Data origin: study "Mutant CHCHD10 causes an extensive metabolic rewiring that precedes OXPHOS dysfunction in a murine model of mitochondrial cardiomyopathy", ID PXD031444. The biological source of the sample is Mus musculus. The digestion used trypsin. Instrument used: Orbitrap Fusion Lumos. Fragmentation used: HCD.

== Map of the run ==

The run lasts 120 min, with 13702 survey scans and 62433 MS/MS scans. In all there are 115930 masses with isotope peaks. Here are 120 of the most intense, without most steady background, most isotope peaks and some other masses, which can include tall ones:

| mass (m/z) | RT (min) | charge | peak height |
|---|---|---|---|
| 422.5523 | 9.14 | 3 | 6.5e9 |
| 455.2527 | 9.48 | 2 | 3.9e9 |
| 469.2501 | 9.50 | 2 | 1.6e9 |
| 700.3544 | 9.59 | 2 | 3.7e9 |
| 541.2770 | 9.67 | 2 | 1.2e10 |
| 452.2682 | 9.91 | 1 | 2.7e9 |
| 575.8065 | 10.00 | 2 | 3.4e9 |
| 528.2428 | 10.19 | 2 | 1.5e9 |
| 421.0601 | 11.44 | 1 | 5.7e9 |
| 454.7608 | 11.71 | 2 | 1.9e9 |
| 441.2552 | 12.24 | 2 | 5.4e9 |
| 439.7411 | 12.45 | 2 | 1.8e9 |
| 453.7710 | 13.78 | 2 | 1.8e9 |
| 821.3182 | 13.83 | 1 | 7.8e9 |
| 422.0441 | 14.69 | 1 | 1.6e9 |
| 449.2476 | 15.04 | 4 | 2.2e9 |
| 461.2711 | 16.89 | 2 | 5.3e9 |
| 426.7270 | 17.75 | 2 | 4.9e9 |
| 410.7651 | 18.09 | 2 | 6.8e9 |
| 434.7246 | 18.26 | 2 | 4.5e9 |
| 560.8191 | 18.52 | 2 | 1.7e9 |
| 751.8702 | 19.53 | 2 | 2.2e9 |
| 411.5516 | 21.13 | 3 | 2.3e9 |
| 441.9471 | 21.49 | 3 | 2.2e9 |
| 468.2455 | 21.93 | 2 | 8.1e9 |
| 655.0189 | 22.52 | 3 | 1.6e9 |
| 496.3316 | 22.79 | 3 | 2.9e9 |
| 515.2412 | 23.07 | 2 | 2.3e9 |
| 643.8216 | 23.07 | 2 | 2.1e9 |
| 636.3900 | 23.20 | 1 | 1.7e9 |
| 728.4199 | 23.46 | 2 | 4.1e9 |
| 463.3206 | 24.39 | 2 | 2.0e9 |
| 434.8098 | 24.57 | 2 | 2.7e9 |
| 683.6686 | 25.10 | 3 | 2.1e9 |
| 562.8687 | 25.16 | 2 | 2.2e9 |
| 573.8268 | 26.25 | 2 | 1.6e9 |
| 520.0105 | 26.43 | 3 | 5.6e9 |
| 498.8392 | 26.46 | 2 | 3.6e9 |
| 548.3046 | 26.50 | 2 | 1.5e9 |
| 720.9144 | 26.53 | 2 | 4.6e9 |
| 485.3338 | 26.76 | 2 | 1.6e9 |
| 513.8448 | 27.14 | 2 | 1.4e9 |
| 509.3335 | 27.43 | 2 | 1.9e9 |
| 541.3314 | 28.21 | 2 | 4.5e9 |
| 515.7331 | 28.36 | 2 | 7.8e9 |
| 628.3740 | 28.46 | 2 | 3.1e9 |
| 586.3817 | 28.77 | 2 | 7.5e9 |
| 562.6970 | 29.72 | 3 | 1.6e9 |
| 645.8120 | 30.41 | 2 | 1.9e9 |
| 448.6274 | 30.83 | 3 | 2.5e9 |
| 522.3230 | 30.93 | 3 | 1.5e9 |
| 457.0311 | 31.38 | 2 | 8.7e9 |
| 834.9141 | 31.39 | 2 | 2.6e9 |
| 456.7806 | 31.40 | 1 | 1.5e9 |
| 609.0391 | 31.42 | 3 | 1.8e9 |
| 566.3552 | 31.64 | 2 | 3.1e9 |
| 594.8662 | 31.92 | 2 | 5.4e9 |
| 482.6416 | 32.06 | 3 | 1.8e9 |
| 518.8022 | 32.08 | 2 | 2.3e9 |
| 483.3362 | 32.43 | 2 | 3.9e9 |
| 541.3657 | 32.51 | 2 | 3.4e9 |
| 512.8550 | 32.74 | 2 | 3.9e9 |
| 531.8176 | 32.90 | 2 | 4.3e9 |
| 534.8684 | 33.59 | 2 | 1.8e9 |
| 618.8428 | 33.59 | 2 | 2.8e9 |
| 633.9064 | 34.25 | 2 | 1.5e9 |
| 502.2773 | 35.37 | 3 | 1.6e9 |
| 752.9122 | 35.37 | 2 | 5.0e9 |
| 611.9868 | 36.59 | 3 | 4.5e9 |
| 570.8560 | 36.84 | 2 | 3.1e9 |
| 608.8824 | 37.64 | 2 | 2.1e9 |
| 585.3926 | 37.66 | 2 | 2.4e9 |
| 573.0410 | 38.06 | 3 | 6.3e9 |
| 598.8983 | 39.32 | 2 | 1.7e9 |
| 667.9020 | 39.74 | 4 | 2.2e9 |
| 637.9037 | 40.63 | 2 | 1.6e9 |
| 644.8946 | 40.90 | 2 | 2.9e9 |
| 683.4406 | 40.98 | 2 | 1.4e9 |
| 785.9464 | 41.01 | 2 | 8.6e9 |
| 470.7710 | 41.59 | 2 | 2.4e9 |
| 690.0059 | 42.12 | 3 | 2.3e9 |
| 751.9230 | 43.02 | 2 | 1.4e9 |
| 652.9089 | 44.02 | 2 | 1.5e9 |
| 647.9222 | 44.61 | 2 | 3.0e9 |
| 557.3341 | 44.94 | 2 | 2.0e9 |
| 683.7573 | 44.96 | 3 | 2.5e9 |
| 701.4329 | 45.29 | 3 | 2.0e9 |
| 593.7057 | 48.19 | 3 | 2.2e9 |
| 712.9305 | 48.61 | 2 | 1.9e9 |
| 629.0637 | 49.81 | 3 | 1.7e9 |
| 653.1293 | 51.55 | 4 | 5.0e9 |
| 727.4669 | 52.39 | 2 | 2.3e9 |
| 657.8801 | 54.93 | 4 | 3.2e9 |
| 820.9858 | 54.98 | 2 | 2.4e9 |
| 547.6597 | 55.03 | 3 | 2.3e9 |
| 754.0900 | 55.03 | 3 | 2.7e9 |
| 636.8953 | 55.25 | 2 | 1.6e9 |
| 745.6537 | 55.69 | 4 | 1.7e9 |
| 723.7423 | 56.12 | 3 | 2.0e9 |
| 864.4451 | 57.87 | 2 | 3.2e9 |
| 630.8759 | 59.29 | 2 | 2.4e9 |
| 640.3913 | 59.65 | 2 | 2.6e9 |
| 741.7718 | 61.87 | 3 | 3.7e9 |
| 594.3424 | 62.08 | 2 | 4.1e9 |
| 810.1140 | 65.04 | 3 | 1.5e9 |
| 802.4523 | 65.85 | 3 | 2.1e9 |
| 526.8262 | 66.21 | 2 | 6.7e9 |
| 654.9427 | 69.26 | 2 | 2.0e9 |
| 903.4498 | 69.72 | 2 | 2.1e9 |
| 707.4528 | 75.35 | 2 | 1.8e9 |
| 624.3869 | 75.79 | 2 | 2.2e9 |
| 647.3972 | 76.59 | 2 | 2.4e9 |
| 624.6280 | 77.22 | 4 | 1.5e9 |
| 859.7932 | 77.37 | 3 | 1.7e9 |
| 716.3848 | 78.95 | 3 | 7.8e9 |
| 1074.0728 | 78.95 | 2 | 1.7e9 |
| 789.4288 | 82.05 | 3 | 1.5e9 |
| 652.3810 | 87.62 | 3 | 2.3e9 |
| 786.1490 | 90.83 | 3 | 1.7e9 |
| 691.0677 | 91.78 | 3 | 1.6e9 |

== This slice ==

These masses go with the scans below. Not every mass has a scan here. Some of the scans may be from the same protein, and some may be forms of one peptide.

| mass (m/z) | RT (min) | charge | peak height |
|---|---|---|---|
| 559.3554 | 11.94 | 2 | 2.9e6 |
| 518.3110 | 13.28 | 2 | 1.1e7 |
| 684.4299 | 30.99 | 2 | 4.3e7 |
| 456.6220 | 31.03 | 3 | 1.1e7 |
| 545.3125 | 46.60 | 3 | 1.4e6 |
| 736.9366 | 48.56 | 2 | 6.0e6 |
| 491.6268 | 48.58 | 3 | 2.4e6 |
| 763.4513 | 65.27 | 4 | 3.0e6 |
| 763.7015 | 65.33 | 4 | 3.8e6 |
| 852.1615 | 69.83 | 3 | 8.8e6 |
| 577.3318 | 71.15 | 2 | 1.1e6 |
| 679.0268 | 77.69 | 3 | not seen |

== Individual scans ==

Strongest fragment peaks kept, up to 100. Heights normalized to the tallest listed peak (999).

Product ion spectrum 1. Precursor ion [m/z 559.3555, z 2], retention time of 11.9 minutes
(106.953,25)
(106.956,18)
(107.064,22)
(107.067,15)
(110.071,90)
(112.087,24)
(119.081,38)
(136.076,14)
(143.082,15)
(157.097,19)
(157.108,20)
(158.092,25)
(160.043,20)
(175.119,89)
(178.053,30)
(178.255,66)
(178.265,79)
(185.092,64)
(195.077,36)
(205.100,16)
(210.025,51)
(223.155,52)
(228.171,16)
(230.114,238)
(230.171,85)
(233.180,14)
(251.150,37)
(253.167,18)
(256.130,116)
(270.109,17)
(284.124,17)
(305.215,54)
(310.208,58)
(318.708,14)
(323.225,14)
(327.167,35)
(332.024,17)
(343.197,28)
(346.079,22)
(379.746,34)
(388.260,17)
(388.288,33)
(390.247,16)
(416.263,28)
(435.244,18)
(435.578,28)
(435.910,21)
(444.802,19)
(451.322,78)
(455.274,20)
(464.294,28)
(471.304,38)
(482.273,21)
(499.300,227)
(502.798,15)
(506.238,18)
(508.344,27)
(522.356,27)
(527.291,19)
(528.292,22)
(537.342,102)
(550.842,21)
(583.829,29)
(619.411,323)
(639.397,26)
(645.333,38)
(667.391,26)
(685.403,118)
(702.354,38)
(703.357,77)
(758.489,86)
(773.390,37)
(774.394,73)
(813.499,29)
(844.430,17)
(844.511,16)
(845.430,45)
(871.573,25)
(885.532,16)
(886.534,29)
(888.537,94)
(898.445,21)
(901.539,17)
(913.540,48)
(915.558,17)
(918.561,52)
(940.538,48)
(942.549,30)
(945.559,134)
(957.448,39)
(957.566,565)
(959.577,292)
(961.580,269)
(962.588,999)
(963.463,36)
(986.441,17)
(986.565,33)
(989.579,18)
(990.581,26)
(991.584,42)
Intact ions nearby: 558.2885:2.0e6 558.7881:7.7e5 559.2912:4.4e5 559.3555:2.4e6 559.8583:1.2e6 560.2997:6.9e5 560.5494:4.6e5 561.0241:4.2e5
What each peak is:
ion	m/z
imm. R-17	112.087
b2	230.114
whole tag	305.215
b3	343.197
y4-17^2	379.746
y4^2	388.260
y5^2	444.802
y1	451.322
a4	471.304
b4-17	482.273
b4	499.300
y2	522.356
parent-17^2	550.842
y3	619.411
a6	639.397
b6	667.391
y4-17	758.489
y5-17	871.573
Candidate: TQIRPAK[TMTpro]
Est. probability: 0.95
Also possible: n/a
Protein: Glutaryl-CoA dehydrogenase, mitochondrial (Gcdh, Q60759)

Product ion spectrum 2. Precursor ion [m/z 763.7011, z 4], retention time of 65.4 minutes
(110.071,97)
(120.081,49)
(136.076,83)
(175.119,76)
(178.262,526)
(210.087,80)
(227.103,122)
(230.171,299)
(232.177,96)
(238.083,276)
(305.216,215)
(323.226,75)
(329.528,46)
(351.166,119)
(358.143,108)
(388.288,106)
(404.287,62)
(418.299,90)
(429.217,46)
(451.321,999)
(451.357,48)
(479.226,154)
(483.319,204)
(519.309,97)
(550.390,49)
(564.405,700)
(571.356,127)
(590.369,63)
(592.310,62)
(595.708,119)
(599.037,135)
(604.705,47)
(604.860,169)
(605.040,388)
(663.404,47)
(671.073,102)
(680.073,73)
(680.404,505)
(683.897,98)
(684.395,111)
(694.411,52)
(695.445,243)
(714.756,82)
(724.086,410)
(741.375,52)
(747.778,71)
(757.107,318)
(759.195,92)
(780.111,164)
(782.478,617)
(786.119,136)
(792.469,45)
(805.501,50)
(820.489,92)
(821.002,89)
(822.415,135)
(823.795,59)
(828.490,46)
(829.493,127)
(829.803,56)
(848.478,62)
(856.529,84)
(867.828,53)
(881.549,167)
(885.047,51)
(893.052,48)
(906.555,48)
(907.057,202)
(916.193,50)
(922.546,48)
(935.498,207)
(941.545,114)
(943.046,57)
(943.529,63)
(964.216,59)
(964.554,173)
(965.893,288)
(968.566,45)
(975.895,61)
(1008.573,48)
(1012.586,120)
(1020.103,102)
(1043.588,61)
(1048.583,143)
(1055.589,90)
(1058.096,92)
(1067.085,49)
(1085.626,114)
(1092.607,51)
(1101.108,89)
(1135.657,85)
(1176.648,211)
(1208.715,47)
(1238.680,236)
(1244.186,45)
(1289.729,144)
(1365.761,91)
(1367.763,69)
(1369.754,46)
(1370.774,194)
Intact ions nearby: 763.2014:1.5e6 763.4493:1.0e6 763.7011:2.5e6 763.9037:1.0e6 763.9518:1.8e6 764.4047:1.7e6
What each peak is:
ion	m/z
PE internal	227.103
whole tag	305.216
PEM internal	358.143
b1	418.299
y1	451.321
b3^2	483.319
y2	564.405
b7^3	571.356
b5^2	604.860
b8^3	605.040
b10^3	680.404
y3	695.445
b11^3	724.086
b12^3	757.107
parent-17^4	759.195
y4	782.478
b13^3	786.119
b14^3	829.803
b7^2	856.529
y5	881.549
b8^2	907.057
y6	1012.586
b10^2	1020.103
y13^2	1043.588
b11^2	1085.626
b5	1208.715
y8	1238.680
b14^2	1244.186
Candidate: [TMTpro]-LK[TMTpro]DQDK[TMTpro]ATPEMVSMLK[TMTpro] at M+1
Est. probability: 0.99
Also possible: n/a
Protein: Glutaryl-CoA dehydrogenase, mitochondrial (Gcdh, Q60759)

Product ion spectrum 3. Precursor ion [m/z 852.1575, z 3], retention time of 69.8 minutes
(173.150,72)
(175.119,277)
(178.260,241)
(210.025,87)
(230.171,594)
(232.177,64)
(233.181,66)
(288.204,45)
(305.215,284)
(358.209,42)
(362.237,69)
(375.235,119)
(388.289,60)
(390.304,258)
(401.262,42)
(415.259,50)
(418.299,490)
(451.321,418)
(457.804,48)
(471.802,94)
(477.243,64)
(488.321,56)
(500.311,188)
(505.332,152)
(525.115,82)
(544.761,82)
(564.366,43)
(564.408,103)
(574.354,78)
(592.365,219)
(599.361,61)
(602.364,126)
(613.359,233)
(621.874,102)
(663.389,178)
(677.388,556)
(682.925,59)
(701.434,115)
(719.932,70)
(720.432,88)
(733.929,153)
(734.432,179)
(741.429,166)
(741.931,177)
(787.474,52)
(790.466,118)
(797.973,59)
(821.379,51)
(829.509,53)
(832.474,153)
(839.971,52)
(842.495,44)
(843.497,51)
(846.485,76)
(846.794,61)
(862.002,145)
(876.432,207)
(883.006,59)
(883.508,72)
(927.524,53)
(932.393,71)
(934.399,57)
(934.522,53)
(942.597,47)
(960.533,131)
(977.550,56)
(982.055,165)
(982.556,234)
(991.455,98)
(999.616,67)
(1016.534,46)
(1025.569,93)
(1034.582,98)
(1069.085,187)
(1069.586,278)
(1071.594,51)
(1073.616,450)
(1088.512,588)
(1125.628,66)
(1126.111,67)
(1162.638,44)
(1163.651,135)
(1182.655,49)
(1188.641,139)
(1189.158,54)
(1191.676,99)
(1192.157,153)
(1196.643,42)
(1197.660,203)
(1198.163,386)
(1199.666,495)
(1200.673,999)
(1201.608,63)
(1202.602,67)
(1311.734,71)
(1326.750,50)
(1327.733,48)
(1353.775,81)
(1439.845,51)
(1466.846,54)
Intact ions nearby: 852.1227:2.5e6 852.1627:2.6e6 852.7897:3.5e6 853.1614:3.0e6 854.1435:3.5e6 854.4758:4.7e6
What each peak is:
ion	m/z
y1	175.119
y2	288.204
whole tag	305.215
y3-17	358.209
y3	375.235
a1	390.304
b1	418.299
y4	488.321
b2	505.332
a3	564.366
b3-18	574.354
b3	592.365
y5	602.364
y6	701.434
b9^2	741.429
b9^2 M+1	741.931
b5	790.466
b10^2	797.973
y7	832.474
parent-17^3	846.485
b11^2	862.002
y13^2	883.006
y13^2 M+1	883.508
b12^2	927.524
b7	934.522
y8	960.533
y15^2	982.055
y15^2 M+1	982.556
y16^2	1025.569
y17^2	1069.085
y17^2 M+1	1069.586
y9	1073.616
b16-17^2	1125.628
y10	1188.641
Candidate: [TMTpro]-ISSPTGSK[TMTpro]DLQMVNISLR
Est. probability: 0.99
Also possible: n/a
Protein: Prohibitin-2 (Phb2, O35129)

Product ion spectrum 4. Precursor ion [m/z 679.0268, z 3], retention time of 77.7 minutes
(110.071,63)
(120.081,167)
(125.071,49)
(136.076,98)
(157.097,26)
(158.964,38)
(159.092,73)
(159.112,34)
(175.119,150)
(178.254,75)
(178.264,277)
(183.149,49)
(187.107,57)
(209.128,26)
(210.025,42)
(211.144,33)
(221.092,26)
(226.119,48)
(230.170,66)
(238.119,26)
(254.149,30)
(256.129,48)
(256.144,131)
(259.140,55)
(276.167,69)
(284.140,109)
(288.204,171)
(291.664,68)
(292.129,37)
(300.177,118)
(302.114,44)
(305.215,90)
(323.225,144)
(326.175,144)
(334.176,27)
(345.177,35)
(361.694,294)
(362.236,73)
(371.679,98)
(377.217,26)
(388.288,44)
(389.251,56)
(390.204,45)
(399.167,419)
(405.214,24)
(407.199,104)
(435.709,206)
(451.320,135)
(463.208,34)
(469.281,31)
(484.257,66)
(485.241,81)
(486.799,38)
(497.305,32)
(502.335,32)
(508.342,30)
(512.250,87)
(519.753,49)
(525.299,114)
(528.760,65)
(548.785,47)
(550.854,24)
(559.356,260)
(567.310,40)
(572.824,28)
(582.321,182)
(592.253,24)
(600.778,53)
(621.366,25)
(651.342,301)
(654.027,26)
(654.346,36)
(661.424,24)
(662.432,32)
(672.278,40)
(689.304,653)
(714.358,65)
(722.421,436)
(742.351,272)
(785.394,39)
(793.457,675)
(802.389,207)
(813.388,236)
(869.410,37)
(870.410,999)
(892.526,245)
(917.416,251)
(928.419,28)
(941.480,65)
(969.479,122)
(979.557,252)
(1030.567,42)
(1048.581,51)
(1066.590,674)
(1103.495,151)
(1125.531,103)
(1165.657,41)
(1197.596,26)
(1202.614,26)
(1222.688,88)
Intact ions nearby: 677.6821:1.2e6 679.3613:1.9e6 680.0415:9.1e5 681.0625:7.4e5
What each peak is:
ion	m/z
imm. Y	136.076
GV internal	157.097
VS-28 internal	159.112
y1	175.119
VS internal	187.107
YG internal	221.092
y2-17	259.140
y2	276.167
AYG internal	292.129
whole tag	305.215
VAY internal	334.176
SSVA internal	345.177
b1	362.236
y3	389.251
AYGL internal	405.214
a2	497.305
y4	502.335
b2	525.299
y5	559.356
b3	582.321
a4	714.358
y6	722.421
b4	742.351
a5	785.394
y7	793.457
b5	813.388
b6	870.410
y8	892.526
a7	941.480
b7	969.479
y9	979.557
y10-18	1048.581
y10	1066.590
b9-18	1125.531
y11	1165.657
y12	1222.688
Candidate: [TMTpro]-GYGC[Carbamidomethyl]AGVSSVAYGLLTR
Est. probability: 0.99
Also possible: n/a
Protein: Glutaryl-CoA dehydrogenase, mitochondrial (Gcdh, Q60759)

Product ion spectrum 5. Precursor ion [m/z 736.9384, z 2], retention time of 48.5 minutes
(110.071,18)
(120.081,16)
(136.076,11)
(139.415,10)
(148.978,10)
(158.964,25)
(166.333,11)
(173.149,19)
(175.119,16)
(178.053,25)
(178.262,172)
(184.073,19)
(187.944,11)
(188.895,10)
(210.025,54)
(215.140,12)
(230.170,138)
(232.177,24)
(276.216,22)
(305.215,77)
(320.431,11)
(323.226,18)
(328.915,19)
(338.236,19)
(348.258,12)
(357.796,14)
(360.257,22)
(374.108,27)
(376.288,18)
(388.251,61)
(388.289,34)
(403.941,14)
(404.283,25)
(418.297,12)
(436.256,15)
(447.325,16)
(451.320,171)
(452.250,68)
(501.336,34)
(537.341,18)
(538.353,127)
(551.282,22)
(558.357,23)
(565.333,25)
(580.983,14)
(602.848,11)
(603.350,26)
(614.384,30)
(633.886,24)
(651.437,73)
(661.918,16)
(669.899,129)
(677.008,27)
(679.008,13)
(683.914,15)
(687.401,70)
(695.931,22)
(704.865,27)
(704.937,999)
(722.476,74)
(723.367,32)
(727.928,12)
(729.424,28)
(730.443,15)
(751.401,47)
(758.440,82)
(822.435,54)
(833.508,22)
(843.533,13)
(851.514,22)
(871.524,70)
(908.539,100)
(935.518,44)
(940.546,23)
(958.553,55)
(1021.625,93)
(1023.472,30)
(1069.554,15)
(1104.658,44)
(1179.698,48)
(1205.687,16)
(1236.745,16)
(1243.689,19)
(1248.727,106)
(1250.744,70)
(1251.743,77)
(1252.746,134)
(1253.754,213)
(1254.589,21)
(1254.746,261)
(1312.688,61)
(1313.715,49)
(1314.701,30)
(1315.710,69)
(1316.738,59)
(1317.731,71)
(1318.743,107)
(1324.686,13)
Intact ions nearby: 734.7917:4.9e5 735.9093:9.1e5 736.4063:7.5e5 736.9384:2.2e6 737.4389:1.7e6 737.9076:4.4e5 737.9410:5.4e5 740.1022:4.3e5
What each peak is:
ion	m/z
whole tag	305.215
y1	451.320
b1	452.250
b2-64	501.336
a2	537.341
y2	538.353
b3-64	558.357
b2	565.333
y3	651.437
b4-64	687.401
parent-64^2	704.937
y4	722.476
parent-18^2	727.928
b4	751.401
b5-64	758.440
b5	822.435
y5-18	833.508
y5	851.514
b6-64	871.524
y6	908.539
b6	935.518
b7-64	958.553
y7	1021.625
Candidate: [TMTpro]-M[Oxidation]LGEALSK[TMTpro]
Est. probability: 0.99
Also possible: n/a
Protein: Prohibitin-2 (Phb2, O35129)

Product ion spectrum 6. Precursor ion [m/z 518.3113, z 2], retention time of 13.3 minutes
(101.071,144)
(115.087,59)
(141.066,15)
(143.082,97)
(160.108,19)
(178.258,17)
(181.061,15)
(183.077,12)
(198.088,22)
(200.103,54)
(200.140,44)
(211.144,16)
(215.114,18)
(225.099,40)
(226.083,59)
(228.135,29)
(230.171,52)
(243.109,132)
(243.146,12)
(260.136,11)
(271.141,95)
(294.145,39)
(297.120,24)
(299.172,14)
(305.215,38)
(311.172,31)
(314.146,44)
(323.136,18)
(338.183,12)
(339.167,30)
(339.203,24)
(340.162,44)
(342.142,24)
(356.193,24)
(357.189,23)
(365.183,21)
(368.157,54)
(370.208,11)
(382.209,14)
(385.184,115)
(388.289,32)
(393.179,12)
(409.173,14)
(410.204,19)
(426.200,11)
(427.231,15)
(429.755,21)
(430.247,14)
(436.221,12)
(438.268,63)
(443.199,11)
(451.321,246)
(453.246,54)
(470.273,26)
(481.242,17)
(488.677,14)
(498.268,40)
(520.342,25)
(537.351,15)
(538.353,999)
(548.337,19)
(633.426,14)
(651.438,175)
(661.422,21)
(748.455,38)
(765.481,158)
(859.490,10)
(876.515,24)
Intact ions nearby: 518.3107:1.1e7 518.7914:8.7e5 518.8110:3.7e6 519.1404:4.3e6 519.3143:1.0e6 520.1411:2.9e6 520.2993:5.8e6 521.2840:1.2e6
What each peak is:
ion	m/z
imm. Q	101.071
a2	115.087
b2	143.082
AQ internal	200.103
NI-28 internal	200.140
QN-28 internal	215.114
NI internal	228.135
QN internal	243.109
a3	243.146
b3	271.141
whole tag	305.215
AQN internal	314.146
QNI internal	356.193
a4	357.189
b4-17	368.157
b4	385.184
AQNI internal	427.231
y5-18^2	438.268
y1	451.321
a5	470.273
b5-17	481.242
b5	498.268
y2-18	520.342
y2	538.353
y3-18	633.426
y3	651.438
y4-17	748.455
y4	765.481
y5-17	876.515
Candidate: AAQNISK[TMTpro]
Est. probability: 0.98
Also possible: n/a
Protein: Prohibitin-2 (Phb2, O35129)

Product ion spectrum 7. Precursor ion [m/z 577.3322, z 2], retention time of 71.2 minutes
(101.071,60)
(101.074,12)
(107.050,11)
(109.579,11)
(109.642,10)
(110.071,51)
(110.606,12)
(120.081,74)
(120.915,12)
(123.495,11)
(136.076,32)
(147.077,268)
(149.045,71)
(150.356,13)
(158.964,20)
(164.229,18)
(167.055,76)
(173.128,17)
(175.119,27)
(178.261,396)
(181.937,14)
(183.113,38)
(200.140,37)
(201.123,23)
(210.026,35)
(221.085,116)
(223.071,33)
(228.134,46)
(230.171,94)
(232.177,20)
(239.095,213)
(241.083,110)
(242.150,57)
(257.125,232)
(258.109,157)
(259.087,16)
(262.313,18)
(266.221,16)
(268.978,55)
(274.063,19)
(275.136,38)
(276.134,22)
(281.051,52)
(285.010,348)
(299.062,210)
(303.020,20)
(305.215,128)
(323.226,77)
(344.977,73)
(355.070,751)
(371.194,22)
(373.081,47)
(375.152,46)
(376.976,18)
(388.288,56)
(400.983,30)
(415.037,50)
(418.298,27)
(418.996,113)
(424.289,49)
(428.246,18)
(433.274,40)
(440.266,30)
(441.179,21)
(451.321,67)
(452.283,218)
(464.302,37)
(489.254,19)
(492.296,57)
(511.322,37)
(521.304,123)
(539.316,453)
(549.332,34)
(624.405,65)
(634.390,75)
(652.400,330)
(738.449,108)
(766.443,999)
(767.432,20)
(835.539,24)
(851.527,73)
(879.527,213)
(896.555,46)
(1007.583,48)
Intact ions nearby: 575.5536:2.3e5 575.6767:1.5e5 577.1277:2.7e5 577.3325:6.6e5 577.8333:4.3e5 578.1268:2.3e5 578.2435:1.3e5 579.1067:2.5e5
What each peak is:
ion	m/z
imm. Q	101.071
imm. F	120.081
y1	147.077
SL-28 internal	173.128
SL-18 internal	183.113
LN-28 internal	200.140
SL internal	201.123
LN internal	228.134
LQ internal	242.150
y2-18	257.125
y2-17	258.109
y2	275.136
whole tag	305.215
y3-17	371.194
a1	424.289
b1	452.283
a2	511.322
b2-18	521.304
b2	539.316
a3	624.405
b3-18	634.390
b3	652.400
a4	738.449
b4	766.443
a5	851.527
b5	879.527
b6	1007.583
Candidate: [TMTpro]-FSLNLQQ
Est. probability: 0.99
Also possible: n/a
Protein: Polypeptide N-acetylgalactosaminyltransferase 2 (Galnt2, Q6PB93)

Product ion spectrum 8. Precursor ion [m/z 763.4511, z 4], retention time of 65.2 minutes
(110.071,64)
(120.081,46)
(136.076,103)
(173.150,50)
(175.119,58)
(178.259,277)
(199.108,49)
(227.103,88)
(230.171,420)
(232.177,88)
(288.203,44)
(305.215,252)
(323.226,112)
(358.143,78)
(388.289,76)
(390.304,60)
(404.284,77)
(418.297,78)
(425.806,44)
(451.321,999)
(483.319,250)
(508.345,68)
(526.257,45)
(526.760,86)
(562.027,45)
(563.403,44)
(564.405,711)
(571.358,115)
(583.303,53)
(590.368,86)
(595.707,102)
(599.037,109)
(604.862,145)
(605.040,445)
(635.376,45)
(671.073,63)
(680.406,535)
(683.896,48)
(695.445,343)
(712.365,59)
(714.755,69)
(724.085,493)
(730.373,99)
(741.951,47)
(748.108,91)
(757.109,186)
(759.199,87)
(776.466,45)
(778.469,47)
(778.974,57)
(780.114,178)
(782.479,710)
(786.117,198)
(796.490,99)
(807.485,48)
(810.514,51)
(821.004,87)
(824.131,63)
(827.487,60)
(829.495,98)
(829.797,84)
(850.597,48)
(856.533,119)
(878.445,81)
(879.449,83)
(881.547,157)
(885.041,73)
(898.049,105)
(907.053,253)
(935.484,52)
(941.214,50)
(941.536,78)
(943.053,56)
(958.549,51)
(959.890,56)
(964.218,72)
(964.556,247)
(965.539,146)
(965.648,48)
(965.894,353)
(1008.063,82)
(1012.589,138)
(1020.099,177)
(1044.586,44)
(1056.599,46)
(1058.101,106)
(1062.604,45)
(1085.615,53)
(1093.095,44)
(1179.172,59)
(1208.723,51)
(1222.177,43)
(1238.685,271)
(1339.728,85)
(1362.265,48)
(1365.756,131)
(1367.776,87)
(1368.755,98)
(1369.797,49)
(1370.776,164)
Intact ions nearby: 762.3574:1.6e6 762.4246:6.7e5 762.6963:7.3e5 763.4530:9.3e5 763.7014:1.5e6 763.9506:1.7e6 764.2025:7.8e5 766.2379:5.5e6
What each peak is:
ion	m/z
TP internal	199.108
PE internal	227.103
whole tag	305.215
PEM internal	358.143
a1	390.304
b1	418.297
b2^2	425.806
y1	451.321
b3^2	483.319
y2	564.405
b7^3	571.358
b5^2	604.862
b8^3	605.040
b10^3	680.406
y3	695.445
b11^3	724.085
b12^3	757.109
parent-17^4	759.199
y4	782.479
b13^3	786.117
b6^2	821.004
b14^3	829.797
b2	850.597
b7^2	856.533
y5	881.547
b8-18^2	898.049
b8^2	907.053
y6	1012.589
b10^2	1020.099
b11^2	1085.615
b5	1208.723
y8	1238.685
y9	1339.728
Candidate: [TMTpro]-LK[TMTpro]DQDK[TMTpro]ATPEMVSMLK[TMTpro]
Est. probability: 0.99
Also possible: n/a
Protein: Glutaryl-CoA dehydrogenase, mitochondrial (Gcdh, Q60759)

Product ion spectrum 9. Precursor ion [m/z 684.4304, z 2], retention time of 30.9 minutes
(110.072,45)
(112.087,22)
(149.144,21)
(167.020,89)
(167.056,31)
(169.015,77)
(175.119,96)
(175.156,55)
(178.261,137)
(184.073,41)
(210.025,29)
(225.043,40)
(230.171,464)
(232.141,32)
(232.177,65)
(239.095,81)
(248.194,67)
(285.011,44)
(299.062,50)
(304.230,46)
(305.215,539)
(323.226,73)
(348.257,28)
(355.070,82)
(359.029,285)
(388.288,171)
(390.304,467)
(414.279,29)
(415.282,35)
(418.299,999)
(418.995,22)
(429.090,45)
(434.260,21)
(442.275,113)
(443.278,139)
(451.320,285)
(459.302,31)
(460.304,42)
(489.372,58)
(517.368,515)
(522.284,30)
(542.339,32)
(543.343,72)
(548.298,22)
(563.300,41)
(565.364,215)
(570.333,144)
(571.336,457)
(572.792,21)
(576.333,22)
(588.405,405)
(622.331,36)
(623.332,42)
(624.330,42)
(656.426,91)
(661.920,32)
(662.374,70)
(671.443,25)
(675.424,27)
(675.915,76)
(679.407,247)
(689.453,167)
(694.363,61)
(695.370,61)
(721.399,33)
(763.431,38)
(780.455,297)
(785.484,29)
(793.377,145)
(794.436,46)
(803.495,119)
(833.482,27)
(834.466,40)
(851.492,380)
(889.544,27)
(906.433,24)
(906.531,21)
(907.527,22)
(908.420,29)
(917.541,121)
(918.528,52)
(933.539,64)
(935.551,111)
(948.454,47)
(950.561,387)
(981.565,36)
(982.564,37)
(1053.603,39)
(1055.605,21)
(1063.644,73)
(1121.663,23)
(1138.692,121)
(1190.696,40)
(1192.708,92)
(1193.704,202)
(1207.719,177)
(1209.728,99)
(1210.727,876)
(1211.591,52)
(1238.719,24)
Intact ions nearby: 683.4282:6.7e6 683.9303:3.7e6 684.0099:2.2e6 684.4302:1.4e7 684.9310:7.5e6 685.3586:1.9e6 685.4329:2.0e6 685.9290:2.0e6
What each peak is:
ion	m/z
whole tag	305.215
a1	390.304
b1	418.299
y1	451.320
a2	489.372
b2	517.368
y2	565.364
b3	588.405
y3-17	662.374
b4-18	671.443
parent-18^2	675.424
parent-17^2	675.915
y3	679.407
b4	689.453
y4-17	763.431
y4	780.455
b5-18	785.484
b5	803.495
y5-18	833.482
y5-17	834.466
y5	851.492
a6	889.544
b6	917.541
y6-17	933.539
y6	950.561
Candidate: [TMTpro]-IVATNNK[TMTpro]
Est. probability: 0.99
Also possible: n/a
Protein: Thioredoxin reductase 1, cytoplasmic (Txnrd1, Q9JMH6)

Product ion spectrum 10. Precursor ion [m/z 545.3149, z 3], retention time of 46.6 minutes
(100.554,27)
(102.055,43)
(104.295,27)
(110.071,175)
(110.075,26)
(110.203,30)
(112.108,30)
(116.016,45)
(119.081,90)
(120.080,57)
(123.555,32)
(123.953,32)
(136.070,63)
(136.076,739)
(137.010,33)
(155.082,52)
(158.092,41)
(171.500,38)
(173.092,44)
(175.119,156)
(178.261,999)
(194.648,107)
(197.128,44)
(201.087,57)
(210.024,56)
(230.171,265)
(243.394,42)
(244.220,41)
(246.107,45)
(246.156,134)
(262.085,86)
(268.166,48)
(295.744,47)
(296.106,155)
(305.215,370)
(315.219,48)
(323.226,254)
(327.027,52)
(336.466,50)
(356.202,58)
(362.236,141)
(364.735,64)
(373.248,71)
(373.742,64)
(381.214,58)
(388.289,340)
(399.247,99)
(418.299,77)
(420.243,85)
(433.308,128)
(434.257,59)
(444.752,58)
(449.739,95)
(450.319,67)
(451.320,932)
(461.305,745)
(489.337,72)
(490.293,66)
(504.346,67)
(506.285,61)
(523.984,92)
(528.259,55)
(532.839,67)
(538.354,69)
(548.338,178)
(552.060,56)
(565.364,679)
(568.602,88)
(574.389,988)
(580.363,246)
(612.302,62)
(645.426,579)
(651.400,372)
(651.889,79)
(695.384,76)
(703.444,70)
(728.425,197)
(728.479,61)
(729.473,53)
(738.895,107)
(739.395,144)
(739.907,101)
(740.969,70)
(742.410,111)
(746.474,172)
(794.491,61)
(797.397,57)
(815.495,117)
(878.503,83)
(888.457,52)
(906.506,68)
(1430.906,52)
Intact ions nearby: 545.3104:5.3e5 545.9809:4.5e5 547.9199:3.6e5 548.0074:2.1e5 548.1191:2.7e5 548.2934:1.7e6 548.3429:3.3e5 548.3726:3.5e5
What each peak is:
ion	m/z
imm. Y	136.076
AT-18 internal	155.082
AT internal	173.092
TC[Carbamidomethyl] internal	262.085
whole tag	305.215
y3-17^2	356.202
b1	362.236
a2	433.308
y1	451.320
b2	461.305
y2-17	548.338
y2	565.364
b3	574.389
b4	645.426
y3	728.425
b5	746.474
a6	878.503
y4	888.457
b6	906.506
Candidate: [TMTpro]-GVLATC[Carbamidomethyl]YNK[TMTpro]
Est. probability: 0.99
Also possible: n/a
Protein: EARP and GARP complex-interacting protein 1 (Eipr1, Q8K0G5)

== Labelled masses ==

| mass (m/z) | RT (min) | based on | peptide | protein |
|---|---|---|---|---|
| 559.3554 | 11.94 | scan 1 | TQIRPAK[TMTpro] | Gcdh |
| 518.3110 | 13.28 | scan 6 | AAQNISK[TMTpro] | Phb2 |
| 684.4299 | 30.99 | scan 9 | [TMTpro]-IVATNNK[TMTpro] | Txnrd1 |
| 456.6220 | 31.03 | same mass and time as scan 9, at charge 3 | [TMTpro]-IVATNNK[TMTpro] | Txnrd1 |
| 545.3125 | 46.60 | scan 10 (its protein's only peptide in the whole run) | [TMTpro]-GVLATC[Carbamidomethyl]YNK[TMTpro] | Eipr1 (rests on one peptide) |
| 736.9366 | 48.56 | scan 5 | [TMTpro]-M[Oxidation]LGEALSK[TMTpro] | Phb2 |
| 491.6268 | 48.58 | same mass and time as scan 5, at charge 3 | [TMTpro]-M[Oxidation]LGEALSK[TMTpro] | Phb2 |
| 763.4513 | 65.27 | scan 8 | [TMTpro]-LK[TMTpro]DQDK[TMTpro]ATPEMVSMLK[TMTpro] | Gcdh |
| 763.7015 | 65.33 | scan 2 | [TMTpro]-LK[TMTpro]DQDK[TMTpro]ATPEMVSMLK[TMTpro] at M+1 | Gcdh |
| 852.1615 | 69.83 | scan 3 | [TMTpro]-ISSPTGSK[TMTpro]DLQMVNISLR | Phb2 |
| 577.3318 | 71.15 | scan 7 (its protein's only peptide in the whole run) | [TMTpro]-FSLNLQQ | Galnt2 (rests on one peptide) |
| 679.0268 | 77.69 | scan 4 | [TMTpro]-GYGC[Carbamidomethyl]AGVSSVAYGLLTR | Gcdh |

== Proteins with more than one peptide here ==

- Scans 1, 2, 4 and 8: 3 peptides of Glutaryl-CoA dehydrogenase, mitochondrial (Gcdh, Q60759). These scans cover residues 36-42, 112-128 and 356-371 of its 438 residues.
- Scans 3, 5 and 6: 3 peptides of Prohibitin-2 (Phb2, O35129). These scans cover residues 90-107, 237-244 and 256-262 of its 299 residues.